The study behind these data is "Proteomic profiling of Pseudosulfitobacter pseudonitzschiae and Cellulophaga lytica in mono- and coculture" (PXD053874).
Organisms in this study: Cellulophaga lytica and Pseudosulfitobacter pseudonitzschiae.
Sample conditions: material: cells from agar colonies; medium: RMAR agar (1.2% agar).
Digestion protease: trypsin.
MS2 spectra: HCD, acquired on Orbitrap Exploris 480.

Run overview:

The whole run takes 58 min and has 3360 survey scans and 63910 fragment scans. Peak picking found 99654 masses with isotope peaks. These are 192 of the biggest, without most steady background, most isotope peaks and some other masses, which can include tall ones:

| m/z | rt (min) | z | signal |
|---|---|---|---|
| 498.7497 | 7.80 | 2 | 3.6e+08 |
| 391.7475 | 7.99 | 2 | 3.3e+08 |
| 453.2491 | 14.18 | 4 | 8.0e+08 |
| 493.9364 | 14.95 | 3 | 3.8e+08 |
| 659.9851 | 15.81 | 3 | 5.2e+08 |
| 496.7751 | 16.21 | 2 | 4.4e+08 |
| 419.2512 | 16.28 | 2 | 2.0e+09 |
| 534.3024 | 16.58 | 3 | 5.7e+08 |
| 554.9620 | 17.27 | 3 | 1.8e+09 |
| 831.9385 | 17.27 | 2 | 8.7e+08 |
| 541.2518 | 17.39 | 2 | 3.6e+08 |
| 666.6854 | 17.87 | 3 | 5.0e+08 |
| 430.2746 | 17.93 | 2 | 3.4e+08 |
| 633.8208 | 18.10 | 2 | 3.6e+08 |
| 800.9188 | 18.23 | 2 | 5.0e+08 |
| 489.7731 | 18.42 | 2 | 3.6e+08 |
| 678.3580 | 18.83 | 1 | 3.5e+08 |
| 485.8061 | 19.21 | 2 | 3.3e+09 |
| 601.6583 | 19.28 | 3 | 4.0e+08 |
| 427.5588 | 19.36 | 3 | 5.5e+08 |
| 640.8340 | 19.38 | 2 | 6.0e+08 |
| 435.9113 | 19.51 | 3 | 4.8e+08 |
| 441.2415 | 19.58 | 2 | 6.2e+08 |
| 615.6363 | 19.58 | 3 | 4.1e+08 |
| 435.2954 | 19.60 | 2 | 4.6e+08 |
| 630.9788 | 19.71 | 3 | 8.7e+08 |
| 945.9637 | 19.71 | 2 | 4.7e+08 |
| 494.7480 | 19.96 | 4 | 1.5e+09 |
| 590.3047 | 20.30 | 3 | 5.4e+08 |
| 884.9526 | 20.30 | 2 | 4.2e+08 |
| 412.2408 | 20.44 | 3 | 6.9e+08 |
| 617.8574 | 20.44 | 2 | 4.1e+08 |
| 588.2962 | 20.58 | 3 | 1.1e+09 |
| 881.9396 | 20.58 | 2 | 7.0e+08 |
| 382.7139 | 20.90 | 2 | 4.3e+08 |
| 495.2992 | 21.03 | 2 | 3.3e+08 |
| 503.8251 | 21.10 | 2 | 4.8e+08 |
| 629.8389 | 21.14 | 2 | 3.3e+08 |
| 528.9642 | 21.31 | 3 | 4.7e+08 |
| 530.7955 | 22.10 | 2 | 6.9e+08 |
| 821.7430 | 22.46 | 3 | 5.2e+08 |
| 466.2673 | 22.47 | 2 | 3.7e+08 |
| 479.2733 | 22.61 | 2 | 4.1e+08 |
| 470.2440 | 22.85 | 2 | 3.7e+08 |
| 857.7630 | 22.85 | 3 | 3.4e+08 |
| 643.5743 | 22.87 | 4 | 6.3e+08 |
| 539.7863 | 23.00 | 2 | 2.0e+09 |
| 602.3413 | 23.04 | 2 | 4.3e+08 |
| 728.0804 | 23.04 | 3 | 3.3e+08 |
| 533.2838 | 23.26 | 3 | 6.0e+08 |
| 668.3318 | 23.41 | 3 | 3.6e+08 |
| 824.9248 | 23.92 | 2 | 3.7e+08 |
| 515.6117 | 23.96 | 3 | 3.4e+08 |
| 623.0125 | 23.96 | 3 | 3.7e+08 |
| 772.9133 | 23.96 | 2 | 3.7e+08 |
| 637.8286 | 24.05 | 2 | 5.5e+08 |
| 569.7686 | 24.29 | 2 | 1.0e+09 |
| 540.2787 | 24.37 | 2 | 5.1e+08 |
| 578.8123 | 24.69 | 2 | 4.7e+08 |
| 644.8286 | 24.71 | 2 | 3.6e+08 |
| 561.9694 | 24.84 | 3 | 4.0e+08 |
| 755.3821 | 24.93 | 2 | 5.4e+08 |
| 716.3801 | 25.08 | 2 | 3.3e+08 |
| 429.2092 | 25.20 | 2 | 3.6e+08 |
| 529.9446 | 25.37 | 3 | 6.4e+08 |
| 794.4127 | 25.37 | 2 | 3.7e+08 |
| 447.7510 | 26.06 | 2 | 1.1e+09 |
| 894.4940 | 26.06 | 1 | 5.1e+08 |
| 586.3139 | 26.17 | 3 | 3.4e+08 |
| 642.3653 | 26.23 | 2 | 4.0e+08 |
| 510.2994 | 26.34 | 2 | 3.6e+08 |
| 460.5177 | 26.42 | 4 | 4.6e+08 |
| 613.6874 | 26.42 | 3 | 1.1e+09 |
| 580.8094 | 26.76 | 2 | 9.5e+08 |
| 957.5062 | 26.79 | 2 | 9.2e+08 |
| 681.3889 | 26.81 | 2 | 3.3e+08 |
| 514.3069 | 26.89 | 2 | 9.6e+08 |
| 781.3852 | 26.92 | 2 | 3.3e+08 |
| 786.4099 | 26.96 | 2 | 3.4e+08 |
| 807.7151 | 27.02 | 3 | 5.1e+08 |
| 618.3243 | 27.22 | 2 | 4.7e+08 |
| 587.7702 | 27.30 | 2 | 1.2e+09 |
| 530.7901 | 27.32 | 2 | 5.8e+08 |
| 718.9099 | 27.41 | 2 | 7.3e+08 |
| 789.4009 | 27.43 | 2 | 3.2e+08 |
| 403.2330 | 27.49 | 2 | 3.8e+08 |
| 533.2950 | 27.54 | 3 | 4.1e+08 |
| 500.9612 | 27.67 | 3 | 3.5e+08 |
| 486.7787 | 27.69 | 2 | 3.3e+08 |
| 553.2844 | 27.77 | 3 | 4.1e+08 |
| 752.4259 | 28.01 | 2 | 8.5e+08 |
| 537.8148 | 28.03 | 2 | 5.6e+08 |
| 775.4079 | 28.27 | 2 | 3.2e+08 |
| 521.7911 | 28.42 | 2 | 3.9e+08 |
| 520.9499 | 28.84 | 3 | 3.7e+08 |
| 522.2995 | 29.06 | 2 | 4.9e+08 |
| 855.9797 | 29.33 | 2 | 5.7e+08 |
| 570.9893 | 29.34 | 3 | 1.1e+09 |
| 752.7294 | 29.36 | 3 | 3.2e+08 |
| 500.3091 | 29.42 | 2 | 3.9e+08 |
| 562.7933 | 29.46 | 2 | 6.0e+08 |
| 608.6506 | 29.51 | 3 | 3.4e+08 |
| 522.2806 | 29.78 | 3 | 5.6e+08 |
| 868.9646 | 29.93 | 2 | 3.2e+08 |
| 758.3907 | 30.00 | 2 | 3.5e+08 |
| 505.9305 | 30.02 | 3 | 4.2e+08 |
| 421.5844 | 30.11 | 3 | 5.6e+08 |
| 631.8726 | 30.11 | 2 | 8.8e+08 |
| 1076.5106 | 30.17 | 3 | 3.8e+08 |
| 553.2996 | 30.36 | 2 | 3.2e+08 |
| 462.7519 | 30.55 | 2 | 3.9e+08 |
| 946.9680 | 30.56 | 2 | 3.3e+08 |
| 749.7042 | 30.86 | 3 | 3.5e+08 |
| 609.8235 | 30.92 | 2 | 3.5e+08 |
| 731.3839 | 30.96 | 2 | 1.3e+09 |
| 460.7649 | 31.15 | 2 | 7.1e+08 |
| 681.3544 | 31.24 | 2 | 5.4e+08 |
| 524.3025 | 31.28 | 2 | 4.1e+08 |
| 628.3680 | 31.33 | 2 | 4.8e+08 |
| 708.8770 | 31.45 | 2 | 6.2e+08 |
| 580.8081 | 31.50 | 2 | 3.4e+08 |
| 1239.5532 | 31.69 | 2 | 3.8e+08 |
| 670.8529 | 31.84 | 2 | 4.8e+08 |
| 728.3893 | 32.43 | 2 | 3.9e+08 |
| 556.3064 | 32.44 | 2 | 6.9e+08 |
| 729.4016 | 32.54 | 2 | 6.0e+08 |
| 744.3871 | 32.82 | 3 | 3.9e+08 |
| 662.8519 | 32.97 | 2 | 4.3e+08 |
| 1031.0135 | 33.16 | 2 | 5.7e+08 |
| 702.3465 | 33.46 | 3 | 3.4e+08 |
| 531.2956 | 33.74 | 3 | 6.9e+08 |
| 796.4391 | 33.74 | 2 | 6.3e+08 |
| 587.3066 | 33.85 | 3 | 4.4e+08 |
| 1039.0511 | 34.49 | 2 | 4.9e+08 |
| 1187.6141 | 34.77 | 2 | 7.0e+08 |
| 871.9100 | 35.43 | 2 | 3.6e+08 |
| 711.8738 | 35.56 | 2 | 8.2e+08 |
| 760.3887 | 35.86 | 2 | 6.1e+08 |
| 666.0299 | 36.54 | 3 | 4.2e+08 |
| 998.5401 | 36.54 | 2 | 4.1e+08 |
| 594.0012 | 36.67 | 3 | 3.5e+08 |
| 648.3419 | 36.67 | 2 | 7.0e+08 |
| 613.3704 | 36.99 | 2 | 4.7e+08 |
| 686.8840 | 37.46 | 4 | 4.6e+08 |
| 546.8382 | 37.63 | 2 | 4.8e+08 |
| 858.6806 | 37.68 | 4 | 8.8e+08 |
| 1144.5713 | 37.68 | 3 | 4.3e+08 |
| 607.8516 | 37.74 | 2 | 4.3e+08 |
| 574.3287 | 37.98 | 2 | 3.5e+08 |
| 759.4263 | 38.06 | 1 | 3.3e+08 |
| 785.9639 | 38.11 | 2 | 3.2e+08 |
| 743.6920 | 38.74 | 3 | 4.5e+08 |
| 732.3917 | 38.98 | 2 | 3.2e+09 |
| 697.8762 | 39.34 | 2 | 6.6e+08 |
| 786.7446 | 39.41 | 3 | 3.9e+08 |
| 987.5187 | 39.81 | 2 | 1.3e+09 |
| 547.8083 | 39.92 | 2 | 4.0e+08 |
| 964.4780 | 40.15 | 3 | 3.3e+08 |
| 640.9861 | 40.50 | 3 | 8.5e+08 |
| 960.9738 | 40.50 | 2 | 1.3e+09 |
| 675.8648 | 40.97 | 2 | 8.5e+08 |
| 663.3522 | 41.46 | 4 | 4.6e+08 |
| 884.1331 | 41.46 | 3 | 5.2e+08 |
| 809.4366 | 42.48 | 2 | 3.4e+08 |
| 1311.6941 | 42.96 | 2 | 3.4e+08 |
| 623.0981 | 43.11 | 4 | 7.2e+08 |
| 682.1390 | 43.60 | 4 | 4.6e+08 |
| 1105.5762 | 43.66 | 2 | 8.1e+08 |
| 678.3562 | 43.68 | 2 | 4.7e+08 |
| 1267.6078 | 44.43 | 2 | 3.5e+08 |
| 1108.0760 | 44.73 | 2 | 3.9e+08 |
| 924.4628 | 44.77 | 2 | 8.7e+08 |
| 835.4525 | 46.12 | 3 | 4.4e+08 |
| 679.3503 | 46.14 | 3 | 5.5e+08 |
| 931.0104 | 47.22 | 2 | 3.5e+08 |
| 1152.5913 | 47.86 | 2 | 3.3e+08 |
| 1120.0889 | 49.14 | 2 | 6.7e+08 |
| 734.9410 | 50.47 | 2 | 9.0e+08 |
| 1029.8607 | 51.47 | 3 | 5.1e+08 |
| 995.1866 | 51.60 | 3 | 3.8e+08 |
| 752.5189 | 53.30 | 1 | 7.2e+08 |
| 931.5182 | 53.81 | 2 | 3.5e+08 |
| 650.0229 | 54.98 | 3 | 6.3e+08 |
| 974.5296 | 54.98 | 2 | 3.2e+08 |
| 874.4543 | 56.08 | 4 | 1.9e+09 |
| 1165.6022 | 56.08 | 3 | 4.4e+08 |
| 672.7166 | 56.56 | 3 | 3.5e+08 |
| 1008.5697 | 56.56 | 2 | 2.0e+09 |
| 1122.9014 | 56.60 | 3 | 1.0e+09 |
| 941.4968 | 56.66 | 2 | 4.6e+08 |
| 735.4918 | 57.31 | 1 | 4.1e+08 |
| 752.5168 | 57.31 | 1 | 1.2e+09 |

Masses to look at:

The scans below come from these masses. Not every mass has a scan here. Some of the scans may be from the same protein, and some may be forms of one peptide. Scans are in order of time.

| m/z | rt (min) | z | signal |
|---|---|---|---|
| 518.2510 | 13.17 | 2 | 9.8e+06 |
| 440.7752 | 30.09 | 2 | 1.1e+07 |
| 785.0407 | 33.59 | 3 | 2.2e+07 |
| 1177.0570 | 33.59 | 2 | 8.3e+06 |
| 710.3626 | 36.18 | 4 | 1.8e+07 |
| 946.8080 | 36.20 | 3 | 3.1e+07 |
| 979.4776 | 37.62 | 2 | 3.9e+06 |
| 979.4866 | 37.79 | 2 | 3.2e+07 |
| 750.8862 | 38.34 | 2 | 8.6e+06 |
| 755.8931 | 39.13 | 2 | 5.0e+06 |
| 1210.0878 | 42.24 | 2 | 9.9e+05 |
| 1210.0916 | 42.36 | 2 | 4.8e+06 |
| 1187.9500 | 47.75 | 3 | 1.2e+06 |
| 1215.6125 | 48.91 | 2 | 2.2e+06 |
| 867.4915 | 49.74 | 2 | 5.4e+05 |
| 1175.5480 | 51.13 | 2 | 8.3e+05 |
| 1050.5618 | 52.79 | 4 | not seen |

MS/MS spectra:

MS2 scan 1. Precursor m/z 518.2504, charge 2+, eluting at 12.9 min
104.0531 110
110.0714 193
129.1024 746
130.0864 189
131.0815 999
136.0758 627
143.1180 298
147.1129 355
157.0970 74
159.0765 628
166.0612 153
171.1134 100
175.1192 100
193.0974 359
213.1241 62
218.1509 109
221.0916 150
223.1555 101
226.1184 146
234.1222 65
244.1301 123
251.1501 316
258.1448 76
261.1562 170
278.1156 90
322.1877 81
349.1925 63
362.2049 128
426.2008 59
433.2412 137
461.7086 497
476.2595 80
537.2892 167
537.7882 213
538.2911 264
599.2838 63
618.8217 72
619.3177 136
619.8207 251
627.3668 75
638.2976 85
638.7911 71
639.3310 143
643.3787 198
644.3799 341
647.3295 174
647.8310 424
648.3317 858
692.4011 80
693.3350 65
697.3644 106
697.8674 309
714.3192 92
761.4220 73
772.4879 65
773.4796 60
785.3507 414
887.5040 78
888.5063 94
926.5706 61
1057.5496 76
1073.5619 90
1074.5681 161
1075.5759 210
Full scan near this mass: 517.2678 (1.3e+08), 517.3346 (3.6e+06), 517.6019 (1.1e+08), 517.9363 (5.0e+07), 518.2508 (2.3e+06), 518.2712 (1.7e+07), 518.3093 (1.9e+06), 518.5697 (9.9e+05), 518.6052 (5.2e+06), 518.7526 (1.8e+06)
Best match: LHADYSMAK - very high, 99%
Assigned peaks: 147.1129 y1 +K | 218.1509 y2 +A | 349.1925 y3 +M | 599.2838 y5 +YS | 714.3192 y6 +D | 785.3507 y7 +A | 461.7086 y8++ +H | 251.1501 b2 +LH | 322.1877 b3 +A | 129.1024 y1-H2O | 130.0864 y1-NH3 | 223.1555 a2 | 104.0531 immonium M | 110.0714 immonium H | 136.0758 immonium Y

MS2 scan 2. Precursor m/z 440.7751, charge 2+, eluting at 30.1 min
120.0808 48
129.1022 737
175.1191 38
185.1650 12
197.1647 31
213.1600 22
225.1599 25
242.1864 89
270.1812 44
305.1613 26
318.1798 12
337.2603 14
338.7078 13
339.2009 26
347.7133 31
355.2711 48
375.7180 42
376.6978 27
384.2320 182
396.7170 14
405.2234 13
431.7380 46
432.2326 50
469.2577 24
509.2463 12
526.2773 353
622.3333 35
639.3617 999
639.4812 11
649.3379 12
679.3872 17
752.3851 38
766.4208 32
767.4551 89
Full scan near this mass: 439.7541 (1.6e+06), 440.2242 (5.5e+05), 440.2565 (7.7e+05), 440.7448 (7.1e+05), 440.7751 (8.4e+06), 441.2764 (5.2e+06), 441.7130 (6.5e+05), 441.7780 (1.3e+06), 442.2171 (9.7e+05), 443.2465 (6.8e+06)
Best match: LKLGFFR - very high, 99%
Assigned peaks: 175.1191 y1 +R | 469.2577 y3 +FF | 526.2773 y4 +G | 639.3617 y5 +L | 767.4551 y6 +K | 384.2320 y6++ | 242.1864 b2 +LK | 355.2711 b3 +L | 305.1613 y2-NH3 | 509.2463 y4-NH3 | 622.3333 y5-NH3 | 375.7180 y6-NH3++ | 225.1599 b2-NH3 | 337.2603 b3-H2O | 318.1798 int(LGF) | 120.0808 immonium F

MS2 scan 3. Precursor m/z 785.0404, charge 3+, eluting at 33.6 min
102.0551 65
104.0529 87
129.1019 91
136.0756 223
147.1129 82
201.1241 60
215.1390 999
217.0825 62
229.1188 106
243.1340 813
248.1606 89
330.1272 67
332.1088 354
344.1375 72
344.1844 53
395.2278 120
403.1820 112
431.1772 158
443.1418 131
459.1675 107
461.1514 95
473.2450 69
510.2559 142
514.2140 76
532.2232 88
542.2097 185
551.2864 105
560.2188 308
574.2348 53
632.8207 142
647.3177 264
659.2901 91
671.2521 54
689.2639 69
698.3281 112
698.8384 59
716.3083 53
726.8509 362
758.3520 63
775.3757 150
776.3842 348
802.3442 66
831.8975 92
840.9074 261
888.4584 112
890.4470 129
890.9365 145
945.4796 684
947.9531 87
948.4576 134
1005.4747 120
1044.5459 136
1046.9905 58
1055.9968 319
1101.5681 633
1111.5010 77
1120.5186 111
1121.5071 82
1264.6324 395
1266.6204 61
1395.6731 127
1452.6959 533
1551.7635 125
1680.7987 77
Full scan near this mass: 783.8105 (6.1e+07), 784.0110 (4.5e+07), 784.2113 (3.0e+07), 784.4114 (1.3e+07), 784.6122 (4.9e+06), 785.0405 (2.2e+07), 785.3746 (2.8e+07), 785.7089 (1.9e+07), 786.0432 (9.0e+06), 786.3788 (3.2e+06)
Best match: IETDDVEVGMYGVGLQHDFTK - very high, 99%
Assigned peaks: 147.1129 y1 +K | 248.1606 y2 +T | 395.2278 y3 +F | 510.2559 y4 +D | 647.3177 y5 +H | 775.3757 y6 +Q | 888.4584 y7 +L | 945.4796 y8 +G | 473.2450 y8++ | 1044.5459 y9 +V | 1101.5681 y10 +G | 551.2864 y10++ | 1264.6324 y11 +Y | 632.8207 y11++ | 1395.6731 y12 +M | 1452.6959 y13 +G | 726.8509 y13++ | 1551.7635 y14 +V | 776.3842 y14++ | 1680.7987 y15 +E | 840.9074 y15++ | 890.4470 y16++ +V | 947.9531 y17++ +D | 1005.4747 y18++ +D | 1055.9968 y19++ +T | 1120.5186 y20++ +E | 243.1340 b2 +IE | 344.1844 b3 +T | 574.2348 b5 +DD | 802.3442 b7 +VE | 129.1019 y1-H2O | 758.3520 y6-NH3 | 831.8975 y15-H2O++ | 1046.9905 y19-H2O++ | 1111.5010 y20-H2O++ | 215.1390 a2 | 201.1241 int(VE-CO) | 217.0825 int(TD) | 229.1188 int(VE) | 330.1272 int(DDV) | 332.1088 int(TDD) | 431.1772 int(TDDV) | 461.1514 int(ETDD) | 102.0551 immonium E | 104.0529 immonium M | 136.0756 immonium Y | 948.4576 y17++ isotope

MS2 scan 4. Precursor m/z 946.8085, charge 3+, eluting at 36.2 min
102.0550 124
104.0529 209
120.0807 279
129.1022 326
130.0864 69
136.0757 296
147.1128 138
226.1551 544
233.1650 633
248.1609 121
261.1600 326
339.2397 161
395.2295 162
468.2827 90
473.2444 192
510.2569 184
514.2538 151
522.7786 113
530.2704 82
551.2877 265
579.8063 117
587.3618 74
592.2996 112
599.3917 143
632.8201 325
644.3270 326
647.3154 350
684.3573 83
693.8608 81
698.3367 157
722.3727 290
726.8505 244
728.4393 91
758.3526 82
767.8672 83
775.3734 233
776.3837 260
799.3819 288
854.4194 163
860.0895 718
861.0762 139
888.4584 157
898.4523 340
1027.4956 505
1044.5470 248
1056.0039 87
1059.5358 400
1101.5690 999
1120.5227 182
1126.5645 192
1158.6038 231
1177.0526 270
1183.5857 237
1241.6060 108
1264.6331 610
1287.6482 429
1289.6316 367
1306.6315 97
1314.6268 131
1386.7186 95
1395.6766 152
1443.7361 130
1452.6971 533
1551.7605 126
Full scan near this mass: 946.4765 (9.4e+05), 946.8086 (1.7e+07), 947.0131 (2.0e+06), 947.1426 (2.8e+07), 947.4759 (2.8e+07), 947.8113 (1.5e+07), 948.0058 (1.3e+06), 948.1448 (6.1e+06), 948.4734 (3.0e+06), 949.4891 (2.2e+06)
Compared with scan 3, the neutral mass is about 485.30 Da heavier. Shared peaks include that scan's y11, y11++, y12, y13, y13++, y14, y14++ and y20++. Moved by the same mass: that scan's b2 to 728.4393 (b6 here), b5 to 1059.5358 (b9 here), b7 to 1287.6482 (b11 here).
Best match: FLPKIETDDVEVGMYGVGLQHDFTK - very high, 99%
Assigned peaks: 147.1128 y1 +K | 248.1609 y2 +T | 395.2295 y3 +F | 510.2569 y4 +D | 647.3154 y5 +H | 775.3734 y6 +Q | 888.4584 y7 +L | 473.2444 y8++ +G | 1044.5470 y9 +V | 522.7786 y9++ | 1101.5690 y10 +G | 551.2877 y10++ | 1264.6331 y11 +Y | 632.8201 y11++ | 1395.6766 y12 +M | 698.3367 y12++ | 1452.6971 y13 +G | 726.8505 y13++ | 1551.7605 y14 +V | 776.3837 y14++ | 1120.5227 y20++ | 1177.0526 y21++ +I | 1289.6316 y23++ +PK | 860.0895 y23+++ | 261.1600 b2 +FL | 599.3917 b5 +PKI | 728.4393 b6 +E | 1059.5358 b9 +TDD | 530.2704 b9++ | 1158.6038 b10 +V | 579.8063 b10++ | 1287.6482 b11 +E | 644.3270 b11++ | 1386.7186 b12 +V | 693.8608 b12++ | 1443.7361 b13 +G | 722.3727 b13++ | 129.1022 y1-H2O | 130.0864 y1-NH3 | 758.3526 y6-NH3 | 767.8672 y14-NH3++ | 233.1650 a2 | 226.1551 int(PK) | 339.2397 int(LPK) | 468.2827 int(PKIE) | 684.3573 int(PKIETD) | 102.0550 immonium E | 104.0529 immonium M | 120.0807 immonium F | 136.0757 immonium Y

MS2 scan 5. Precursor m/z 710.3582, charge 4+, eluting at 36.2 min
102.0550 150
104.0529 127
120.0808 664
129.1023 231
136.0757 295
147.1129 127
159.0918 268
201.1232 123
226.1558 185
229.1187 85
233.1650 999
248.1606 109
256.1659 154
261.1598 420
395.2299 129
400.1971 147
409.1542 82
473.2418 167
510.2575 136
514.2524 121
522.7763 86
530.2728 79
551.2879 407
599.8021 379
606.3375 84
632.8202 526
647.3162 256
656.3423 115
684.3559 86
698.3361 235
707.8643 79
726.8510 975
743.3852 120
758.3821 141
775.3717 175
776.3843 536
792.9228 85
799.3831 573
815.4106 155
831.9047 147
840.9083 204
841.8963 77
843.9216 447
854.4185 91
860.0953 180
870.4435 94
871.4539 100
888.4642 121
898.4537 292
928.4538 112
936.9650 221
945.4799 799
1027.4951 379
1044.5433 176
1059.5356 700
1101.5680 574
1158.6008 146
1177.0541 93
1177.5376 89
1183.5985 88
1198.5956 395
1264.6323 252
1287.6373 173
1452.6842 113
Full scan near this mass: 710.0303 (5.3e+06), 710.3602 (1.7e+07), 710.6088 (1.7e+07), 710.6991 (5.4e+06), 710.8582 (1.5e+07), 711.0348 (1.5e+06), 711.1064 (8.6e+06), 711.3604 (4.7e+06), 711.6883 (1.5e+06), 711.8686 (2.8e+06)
The same neutral mass as scan 4, at another charge and at about the same time. The peaks in common include scan 4's y11, y11++, y12++, y13, y13++, y14++, y21++ and y23+++.
Best match: FLPKIETDDVEVGMYGVGLQHDFTK - very high, 99%
Assigned peaks: 147.1129 y1 +K | 248.1606 y2 +T | 395.2299 y3 +F | 510.2575 y4 +D | 647.3162 y5 +H | 775.3717 y6 +Q | 888.4642 y7 +L | 945.4799 y8 +G | 473.2418 y8++ | 1044.5433 y9 +V | 522.7763 y9++ | 1101.5680 y10 +G | 551.2879 y10++ | 1264.6323 y11 +Y | 632.8202 y11++ | 698.3361 y12++ +M | 1452.6842 y13 +G | 726.8510 y13++ | 776.3843 y14++ +V | 840.9083 y15++ +E | 1177.0541 y21++ | 860.0953 y23+++ +PK | 261.1598 b2 +FL | 1059.5356 b9 | 530.2728 b9++ | 1158.6008 b10 +V | 1287.6373 b11 +E | 129.1023 y1-H2O | 870.4435 y7-H2O | 928.4538 y8-NH3 | 831.9047 y15-H2O++ | 233.1650 a2 | 201.1232 int(VE-CO) | 226.1558 int(PK) | 229.1187 int(VE) | 409.1542 int(GMYG) | 684.3559 int(PKIETD) | 102.0550 immonium E | 104.0529 immonium M | 120.0808 immonium F | 136.0757 immonium Y
Likely interfering peptide: AALWGNGFLPTEHQGVQFR [z=3] - 256.1659 b3 | 606.3375 y5 | 871.4539 y7 | 1198.5956 y10

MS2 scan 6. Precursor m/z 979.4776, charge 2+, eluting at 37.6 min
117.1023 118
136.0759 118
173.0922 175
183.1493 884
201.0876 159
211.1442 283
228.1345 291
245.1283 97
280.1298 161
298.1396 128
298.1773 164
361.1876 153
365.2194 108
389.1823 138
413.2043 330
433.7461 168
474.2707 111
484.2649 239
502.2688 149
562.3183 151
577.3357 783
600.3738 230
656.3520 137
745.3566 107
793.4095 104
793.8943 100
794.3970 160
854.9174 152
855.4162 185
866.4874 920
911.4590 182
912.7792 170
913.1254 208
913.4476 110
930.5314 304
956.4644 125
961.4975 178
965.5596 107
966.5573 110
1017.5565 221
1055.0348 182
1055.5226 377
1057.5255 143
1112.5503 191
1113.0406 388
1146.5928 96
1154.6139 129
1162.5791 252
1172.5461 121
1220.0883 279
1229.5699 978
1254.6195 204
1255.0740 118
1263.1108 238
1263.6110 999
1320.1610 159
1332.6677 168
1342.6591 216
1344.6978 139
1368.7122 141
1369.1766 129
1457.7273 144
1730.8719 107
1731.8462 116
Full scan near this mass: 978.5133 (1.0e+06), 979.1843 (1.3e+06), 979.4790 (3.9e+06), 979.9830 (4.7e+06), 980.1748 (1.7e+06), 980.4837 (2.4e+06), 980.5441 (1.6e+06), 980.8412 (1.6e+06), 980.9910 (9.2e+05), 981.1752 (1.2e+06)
Best match: VQSGPFIGDTYTDPFSVK - high, 90%
Assigned peaks: 577.3357 y5 | 793.4095 y7 +TD | 956.4644 y8 +Y | 1057.5255 y9 +T | 1172.5461 y10 +D | 1229.5699 y11 +G | 1342.6591 y12 +I | 745.3566 y13++ +F | 793.8943 y14++ +P | 228.1345 b2 +VQ | 298.1396 b3-NH3 | 389.1823 int(SGPF) | 136.0759 immonium Y | 794.3970 y14++ isotope

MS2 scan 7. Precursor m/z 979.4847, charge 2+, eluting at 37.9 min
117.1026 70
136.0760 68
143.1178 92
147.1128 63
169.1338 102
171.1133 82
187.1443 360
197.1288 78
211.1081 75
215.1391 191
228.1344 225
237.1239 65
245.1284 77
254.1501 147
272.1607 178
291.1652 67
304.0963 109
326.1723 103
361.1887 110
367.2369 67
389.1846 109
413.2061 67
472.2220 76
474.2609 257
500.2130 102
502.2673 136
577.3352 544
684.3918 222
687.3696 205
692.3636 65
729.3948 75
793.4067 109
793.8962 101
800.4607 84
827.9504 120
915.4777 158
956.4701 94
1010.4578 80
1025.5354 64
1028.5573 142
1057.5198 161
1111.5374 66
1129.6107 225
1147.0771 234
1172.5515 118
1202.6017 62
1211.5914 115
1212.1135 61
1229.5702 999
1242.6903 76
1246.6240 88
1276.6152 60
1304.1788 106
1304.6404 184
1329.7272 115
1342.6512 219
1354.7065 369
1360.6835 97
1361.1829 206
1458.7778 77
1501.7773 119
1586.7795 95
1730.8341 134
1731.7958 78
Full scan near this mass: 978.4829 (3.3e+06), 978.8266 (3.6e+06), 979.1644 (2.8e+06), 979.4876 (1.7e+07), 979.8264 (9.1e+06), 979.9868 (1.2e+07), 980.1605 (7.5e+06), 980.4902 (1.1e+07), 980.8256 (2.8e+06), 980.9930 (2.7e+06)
Same precursor as scan 6 and at about the same time. Recurring here: scan 6's y5, y7, y8, y9, y10, y11, y12 and y14++.
Best match: VQSGPFIGDTYTDPFSVK - very high, 99%
Assigned peaks: 147.1128 y1 +K | 577.3352 y5 | 692.3636 y6 +D | 793.4067 y7 +T | 956.4701 y8 +Y | 1057.5198 y9 +T | 1172.5515 y10 +D | 1229.5702 y11 +G | 1342.6512 y12 +I | 1586.7795 y14 +PF | 793.8962 y14++ | 1730.8341 y16 +SG | 228.1344 b2 +VQ | 729.3948 b7 | 211.1081 b2-NH3 | 389.1846 int(SGPF) | 136.0760 immonium Y

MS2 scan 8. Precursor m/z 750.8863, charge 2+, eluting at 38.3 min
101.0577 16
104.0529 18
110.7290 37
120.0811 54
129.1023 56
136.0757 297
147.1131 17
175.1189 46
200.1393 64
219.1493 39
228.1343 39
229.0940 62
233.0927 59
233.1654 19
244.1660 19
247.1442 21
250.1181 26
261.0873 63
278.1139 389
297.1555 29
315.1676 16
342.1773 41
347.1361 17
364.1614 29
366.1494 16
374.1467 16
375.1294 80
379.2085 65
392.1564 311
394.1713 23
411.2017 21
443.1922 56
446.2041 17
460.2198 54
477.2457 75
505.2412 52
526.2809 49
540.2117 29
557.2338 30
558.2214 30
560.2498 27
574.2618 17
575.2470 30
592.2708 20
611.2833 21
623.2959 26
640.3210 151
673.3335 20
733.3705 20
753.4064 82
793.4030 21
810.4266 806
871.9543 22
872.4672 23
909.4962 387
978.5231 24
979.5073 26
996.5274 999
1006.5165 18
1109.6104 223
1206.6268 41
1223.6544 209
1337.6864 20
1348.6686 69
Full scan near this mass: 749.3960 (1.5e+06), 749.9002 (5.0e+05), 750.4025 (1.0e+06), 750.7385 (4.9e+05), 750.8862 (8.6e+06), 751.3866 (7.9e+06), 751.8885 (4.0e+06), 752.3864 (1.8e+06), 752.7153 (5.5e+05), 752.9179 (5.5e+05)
Best match: YNNLSVGINFGFR - very high, 99%
Assigned peaks: 175.1189 y1 +R | 379.2085 y3 +GF | 526.2809 y4 +F | 640.3210 y5 +N | 753.4064 y6 +I | 810.4266 y7 +G | 909.4962 y8 +V | 996.5274 y9 +S | 1109.6104 y10 +L | 1223.6544 y11 +N | 1337.6864 y12 +N | 278.1139 b2 +YN | 392.1564 b3 +N | 505.2412 b4 +L | 592.2708 b5 +S | 623.2959 y5-NH3 | 793.4030 y7-NH3 | 978.5231 y9-H2O | 979.5073 y9-NH3 | 1206.6268 y11-NH3 | 261.0873 b2-NH3 | 374.1467 b3-H2O | 375.1294 b3-NH3 | 574.2618 b5-H2O | 575.2470 b5-NH3 | 673.3335 b6-H2O | 250.1181 a2 | 364.1614 a3 | 477.2457 a4 | 200.1393 int(NL-CO) | 228.1343 int(NL) | 229.0940 int(NN) | 297.1555 int(NLS-H2O) | 315.1676 int(NLS) | 342.1773 int(NNL) | 120.0811 immonium F | 136.0757 immonium Y

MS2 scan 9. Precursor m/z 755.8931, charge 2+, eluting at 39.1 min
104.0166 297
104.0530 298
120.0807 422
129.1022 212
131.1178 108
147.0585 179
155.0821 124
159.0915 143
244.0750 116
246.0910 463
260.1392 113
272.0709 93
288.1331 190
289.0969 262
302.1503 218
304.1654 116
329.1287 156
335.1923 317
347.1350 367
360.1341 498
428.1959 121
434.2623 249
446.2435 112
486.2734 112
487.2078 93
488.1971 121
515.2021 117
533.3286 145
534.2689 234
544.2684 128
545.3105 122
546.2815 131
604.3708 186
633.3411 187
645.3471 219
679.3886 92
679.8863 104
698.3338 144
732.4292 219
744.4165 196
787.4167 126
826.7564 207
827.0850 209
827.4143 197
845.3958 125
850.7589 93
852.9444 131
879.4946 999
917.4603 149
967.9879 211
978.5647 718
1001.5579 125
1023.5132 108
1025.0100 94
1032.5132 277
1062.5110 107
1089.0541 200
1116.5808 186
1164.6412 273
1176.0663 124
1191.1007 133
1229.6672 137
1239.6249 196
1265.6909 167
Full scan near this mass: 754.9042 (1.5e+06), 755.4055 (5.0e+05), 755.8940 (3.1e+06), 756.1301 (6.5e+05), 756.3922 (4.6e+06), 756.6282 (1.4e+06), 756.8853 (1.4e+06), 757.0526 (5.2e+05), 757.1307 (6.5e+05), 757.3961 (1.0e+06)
Best match: MNTWVFQAVVSTK - very high, 99%
Assigned peaks: 335.1923 y3 +STK | 434.2623 y4 +V | 533.3286 y5 +V | 604.3708 y6 +A | 732.4292 y7 +Q | 879.4946 y8 +F | 978.5647 y9 +V | 1164.6412 y10 +W | 1265.6909 y11 +T | 633.3411 y11++ | 246.0910 b2 +MN | 347.1350 b3 +T | 129.1022 y1-H2O | 329.1287 b3-H2O | 515.2021 b4-H2O | 260.1392 int(TW-CO) | 288.1331 int(TW) | 446.2435 int(VFQA) | 534.2689 int(TWVF) | 104.0530 immonium M | 120.0807 immonium F | 159.0915 immonium W

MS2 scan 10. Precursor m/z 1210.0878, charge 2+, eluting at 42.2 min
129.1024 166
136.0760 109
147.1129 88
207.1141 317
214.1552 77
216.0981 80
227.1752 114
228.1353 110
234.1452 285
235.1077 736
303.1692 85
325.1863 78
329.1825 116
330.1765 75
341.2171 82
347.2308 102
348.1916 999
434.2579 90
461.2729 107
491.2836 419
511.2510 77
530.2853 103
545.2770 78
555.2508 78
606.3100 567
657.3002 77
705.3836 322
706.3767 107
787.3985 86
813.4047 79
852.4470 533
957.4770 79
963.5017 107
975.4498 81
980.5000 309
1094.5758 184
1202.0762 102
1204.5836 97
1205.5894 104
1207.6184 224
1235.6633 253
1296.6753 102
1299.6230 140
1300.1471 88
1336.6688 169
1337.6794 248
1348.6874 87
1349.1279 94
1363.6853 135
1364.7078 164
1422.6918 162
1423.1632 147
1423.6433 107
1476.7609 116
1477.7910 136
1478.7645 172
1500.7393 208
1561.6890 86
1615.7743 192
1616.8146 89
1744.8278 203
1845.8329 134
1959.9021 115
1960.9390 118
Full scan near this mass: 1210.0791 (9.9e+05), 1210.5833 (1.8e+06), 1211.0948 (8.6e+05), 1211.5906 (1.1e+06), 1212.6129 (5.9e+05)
Best match: SFILNTEDYENLQFVDGSISK - very high, 99%
Assigned peaks: 147.1129 y1 +K | 234.1452 y2 +S | 347.2308 y3 +I | 434.2579 y4 +S | 491.2836 y5 +G | 606.3100 y6 +D | 705.3836 y7 +V | 852.4470 y8 +F | 980.5000 y9 +Q | 1207.6184 y11 +NL | 1336.6688 y12 +E | 235.1077 b2 +SF | 348.1916 b3 +I | 461.2729 b4 +L | 129.1024 y1-H2O | 330.1765 b3-H2O | 787.3985 b7-H2O | 207.1141 a2 | 216.0981 int(NT) | 227.1752 int(IL) | 228.1353 int(LN) | 329.1825 int(LNT) | 341.2171 int(ILN) | 136.0760 immonium Y | 1337.6794 y12 isotope

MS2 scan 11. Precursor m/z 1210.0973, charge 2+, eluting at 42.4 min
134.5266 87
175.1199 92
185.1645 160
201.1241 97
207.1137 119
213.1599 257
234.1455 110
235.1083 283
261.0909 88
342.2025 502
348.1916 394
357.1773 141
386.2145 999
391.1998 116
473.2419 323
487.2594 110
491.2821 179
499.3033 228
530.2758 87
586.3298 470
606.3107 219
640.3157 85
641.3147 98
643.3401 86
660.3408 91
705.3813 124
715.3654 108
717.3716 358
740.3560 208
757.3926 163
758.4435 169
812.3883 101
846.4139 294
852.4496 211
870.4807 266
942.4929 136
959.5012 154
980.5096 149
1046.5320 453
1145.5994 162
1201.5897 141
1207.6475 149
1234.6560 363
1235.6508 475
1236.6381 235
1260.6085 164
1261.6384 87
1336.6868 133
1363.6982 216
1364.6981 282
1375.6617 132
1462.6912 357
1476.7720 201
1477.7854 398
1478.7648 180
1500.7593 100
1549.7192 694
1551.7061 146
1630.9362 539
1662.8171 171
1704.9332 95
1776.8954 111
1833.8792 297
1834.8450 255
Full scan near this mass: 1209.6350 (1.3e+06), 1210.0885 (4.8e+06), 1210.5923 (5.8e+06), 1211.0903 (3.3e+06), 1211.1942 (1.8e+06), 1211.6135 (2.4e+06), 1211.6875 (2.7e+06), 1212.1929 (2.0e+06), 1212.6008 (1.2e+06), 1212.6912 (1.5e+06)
The same precursor as scan 10 and at about the same time. The peaks in common include that scan's b3, y2, y5, y6, y7, y8, y9 and y12.
Best match: SFILNTEDYENLQFVDGSISK - high, 90%
Assigned peaks: 234.1455 y2 +SK | 491.2821 y5 +GSI | 606.3107 y6 +D | 705.3813 y7 +V | 852.4496 y8 +F | 980.5096 y9 +Q | 1207.6475 y11 +NL | 1336.6868 y12 +E | 235.1083 b2 +SF | 348.1916 b3 +I | 1549.7192 b13-H2O | 207.1137 a2 | 1201.5897 parent-NH3++ | 357.1773 int(ENL)

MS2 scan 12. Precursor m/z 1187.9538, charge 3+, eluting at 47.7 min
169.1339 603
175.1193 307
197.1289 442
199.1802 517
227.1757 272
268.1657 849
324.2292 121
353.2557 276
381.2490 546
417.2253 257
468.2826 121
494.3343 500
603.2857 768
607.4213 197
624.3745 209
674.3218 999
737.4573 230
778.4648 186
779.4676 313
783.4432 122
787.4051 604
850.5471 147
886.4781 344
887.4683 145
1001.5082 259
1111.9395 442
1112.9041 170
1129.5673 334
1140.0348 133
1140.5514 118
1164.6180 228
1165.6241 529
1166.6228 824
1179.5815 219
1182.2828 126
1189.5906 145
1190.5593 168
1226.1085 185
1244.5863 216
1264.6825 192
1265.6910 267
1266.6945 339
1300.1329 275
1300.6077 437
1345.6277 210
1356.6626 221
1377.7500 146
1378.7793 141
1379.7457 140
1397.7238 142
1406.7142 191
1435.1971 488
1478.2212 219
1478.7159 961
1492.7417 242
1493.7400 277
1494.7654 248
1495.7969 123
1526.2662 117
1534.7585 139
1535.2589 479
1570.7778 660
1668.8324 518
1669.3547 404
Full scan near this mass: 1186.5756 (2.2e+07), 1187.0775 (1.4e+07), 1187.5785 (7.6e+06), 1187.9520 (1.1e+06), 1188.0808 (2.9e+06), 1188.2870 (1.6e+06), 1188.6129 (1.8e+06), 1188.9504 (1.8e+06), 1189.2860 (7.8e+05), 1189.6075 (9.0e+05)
Best match: ILPVAISGVIGYTHLTGVYDFTDQDVIAGENQR - high, 90%
Assigned peaks: 175.1193 y1 +R | 417.2253 y3 +NQ | 603.2857 y5 +GE | 674.3218 y6 +A | 787.4051 y7 +I | 886.4781 y8 +V | 1001.5082 y9 +D | 1129.5673 y10 +Q | 1244.5863 y11 +D | 1345.6277 y12 +T | 1356.6626 y24++ | 1478.2212 y27++ +SGV | 1534.7585 y28++ +I | 227.1757 b2 +IL | 324.2292 b3 +P | 494.3343 b5 +VA | 607.4213 b6 +I | 850.5471 b9 +SGV | 1526.2662 y28-NH3++ | 199.1802 a2 | 1182.2828 parent-NH3+++ | 268.1657 int(PVA) | 381.2490 int(LPVA) | 468.2826 int(PVAIS) | 1535.2589 y28++ isotope

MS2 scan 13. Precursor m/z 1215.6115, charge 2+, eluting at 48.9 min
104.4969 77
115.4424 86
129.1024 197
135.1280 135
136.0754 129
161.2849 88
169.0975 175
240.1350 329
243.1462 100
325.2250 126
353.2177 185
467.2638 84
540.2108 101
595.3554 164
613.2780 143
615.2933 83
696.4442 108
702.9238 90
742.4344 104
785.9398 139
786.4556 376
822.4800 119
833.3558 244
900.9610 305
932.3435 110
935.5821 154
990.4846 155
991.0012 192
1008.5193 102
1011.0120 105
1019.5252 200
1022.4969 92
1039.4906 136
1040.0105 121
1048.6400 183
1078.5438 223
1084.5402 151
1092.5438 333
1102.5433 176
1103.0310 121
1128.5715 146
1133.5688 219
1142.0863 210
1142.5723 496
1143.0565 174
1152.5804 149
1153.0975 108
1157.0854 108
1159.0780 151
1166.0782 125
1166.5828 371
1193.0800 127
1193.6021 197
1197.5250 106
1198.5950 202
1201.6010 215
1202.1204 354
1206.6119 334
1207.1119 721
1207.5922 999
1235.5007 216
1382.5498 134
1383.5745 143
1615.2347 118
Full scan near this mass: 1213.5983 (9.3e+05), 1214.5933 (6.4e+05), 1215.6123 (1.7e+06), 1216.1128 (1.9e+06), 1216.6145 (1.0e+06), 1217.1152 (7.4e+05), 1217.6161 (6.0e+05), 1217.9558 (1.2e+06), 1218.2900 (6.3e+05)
Best match: unidentified

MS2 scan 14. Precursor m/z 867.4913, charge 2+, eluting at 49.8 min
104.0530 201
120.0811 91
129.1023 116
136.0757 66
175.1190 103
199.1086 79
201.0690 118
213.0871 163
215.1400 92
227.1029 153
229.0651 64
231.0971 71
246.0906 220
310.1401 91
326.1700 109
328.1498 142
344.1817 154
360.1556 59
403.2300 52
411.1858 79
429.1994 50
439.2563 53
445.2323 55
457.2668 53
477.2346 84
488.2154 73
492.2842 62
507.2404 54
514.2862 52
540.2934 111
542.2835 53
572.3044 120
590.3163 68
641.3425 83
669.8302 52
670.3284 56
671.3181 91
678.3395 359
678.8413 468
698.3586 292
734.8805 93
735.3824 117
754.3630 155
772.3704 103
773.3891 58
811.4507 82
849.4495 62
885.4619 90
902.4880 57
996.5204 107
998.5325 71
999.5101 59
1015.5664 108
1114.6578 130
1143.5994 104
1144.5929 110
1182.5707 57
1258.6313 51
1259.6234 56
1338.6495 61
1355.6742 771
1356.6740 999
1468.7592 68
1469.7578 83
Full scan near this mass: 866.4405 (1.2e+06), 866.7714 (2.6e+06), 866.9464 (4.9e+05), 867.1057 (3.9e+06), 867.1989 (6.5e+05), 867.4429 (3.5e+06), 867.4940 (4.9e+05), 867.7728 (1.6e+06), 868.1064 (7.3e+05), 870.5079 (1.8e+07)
Best match: no confident match
Seems to contain ions of: MNPETTLETLIPDFQGIGTHLDR [z=3] - 175.1190 y1 | 246.0906 b2 | 403.2300 y3 | 698.3586 y6 | 996.5204 y9 | 1355.6742 y12 | 1468.7592 y13

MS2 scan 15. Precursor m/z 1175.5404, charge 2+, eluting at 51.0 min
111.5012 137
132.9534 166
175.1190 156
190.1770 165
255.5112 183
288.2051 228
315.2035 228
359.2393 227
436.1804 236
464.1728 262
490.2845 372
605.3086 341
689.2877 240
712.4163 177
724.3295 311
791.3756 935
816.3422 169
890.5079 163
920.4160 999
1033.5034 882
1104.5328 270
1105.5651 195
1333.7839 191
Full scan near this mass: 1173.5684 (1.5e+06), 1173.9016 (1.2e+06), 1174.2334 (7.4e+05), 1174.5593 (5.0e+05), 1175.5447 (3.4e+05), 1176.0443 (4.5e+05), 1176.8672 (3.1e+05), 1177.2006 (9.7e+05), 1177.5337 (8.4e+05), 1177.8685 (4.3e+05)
Best match: unknown

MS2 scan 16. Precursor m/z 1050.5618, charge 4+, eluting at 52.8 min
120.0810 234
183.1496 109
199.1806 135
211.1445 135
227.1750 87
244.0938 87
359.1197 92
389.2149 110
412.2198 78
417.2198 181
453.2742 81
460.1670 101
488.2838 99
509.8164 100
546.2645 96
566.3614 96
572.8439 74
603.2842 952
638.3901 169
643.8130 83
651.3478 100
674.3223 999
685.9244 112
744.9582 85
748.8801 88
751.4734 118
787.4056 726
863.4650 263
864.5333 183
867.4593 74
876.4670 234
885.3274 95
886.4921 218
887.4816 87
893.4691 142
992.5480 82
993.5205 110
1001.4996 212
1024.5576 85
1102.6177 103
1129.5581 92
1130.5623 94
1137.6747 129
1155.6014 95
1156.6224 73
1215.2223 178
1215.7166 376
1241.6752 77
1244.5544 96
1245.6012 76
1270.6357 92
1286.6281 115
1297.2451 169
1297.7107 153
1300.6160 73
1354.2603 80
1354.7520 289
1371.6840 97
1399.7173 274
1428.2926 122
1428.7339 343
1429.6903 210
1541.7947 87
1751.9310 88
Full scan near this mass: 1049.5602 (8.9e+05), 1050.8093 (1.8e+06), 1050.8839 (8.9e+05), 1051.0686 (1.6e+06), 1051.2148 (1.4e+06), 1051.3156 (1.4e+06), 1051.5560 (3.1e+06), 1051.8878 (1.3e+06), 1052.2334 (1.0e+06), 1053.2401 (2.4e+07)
Compared with scan 12, this peptide measures about 637.38 Da heavier. The peaks in common include that scan's b2, y3, y5, y6, y7, y9 and y10.
Best match: LLPADKILPVAISGVIGYTHLTGVYDFTDQDVIAGENQR - high, 90%
Assigned peaks: 417.2198 y3 +NQR | 546.2645 y4 +E | 603.2842 y5 +G | 674.3223 y6 +A | 787.4056 y7 +I | 1001.4996 y9 +DV | 1129.5581 y10 +Q | 227.1750 b2 +LL | 638.3901 b6 | 751.4734 b7 +I | 566.3614 b11++ | 1215.2223 b24++ | 1354.2603 b26++ +YD | 685.9244 b14-H2O++ | 199.1806 a2 | 183.1496 int(LP-CO) | 211.1445 int(LP) | 244.0938 int(DQ) | 359.1197 int(DQD) | 412.2198 int(PADK) | 460.1670 int(TDQD) | 120.0810 immonium F | 1130.5623 y10 isotope | 1215.7166 b24++ isotope

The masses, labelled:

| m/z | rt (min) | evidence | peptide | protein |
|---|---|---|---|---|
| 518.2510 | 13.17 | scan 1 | LHADYSMAK | Outer membrane protein beta-barrel domain-containing protein (F0RGC1) |
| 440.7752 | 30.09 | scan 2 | LKLGFFR | Outer membrane protein beta-barrel domain-containing protein (F0RGC1) |
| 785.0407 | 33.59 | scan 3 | IETDDVEVGMYGVGLQHDFTK | Outer membrane protein beta-barrel domain-containing protein (F0RGC1) |
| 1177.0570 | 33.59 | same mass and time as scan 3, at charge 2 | IETDDVEVGMYGVGLQHDFTK | Outer membrane protein beta-barrel domain-containing protein (F0RGC1) |
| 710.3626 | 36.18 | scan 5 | FLPKIETDDVEVGMYGVGLQHDFTK | Outer membrane protein beta-barrel domain-containing protein (F0RGC1) |
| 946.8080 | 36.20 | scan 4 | FLPKIETDDVEVGMYGVGLQHDFTK | Outer membrane protein beta-barrel domain-containing protein (F0RGC1) |
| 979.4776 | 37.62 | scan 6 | VQSGPFIGDTYTDPFSVK | Outer membrane protein beta-barrel domain-containing protein (F0RGC1) |
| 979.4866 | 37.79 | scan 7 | VQSGPFIGDTYTDPFSVK | Outer membrane protein beta-barrel domain-containing protein (F0RGC1) |
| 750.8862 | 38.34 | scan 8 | YNNLSVGINFGFR | Outer membrane protein beta-barrel domain-containing protein (F0RGC1) |
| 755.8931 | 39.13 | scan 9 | MNTWVFQAVVSTK | Outer membrane protein beta-barrel domain-containing protein (F0RGC1) |
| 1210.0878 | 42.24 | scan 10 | SFILNTEDYENLQFVDGSISK | Outer membrane protein beta-barrel domain-containing protein (F0RGC1) |
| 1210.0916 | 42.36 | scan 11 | SFILNTEDYENLQFVDGSISK | Outer membrane protein beta-barrel domain-containing protein (F0RGC1) |
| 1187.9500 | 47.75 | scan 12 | ILPVAISGVIGYTHLTGVYDFTDQDVIAGENQR | Outer membrane protein beta-barrel domain-containing protein (F0RGC1) |
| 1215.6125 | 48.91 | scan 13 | unknown | - |
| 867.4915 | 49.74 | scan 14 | unknown | - |
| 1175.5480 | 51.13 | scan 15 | unknown | - |
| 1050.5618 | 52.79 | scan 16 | LLPADKILPVAISGVIGYTHLTGVYDFTDQDVIAGENQR | Outer membrane protein beta-barrel domain-containing protein (F0RGC1) |

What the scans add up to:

- Scans 1, 2, 3, 4, 5, 6, 7, 8, 9, 10, 11, 12 and 16: 10 peptides of Outer membrane protein beta-barrel domain-containing protein (Celly_2292, F0RGC1). These scans cover residues 85-105, 167-230, 235-247, 274-291 and 305-333 of its 333 residues.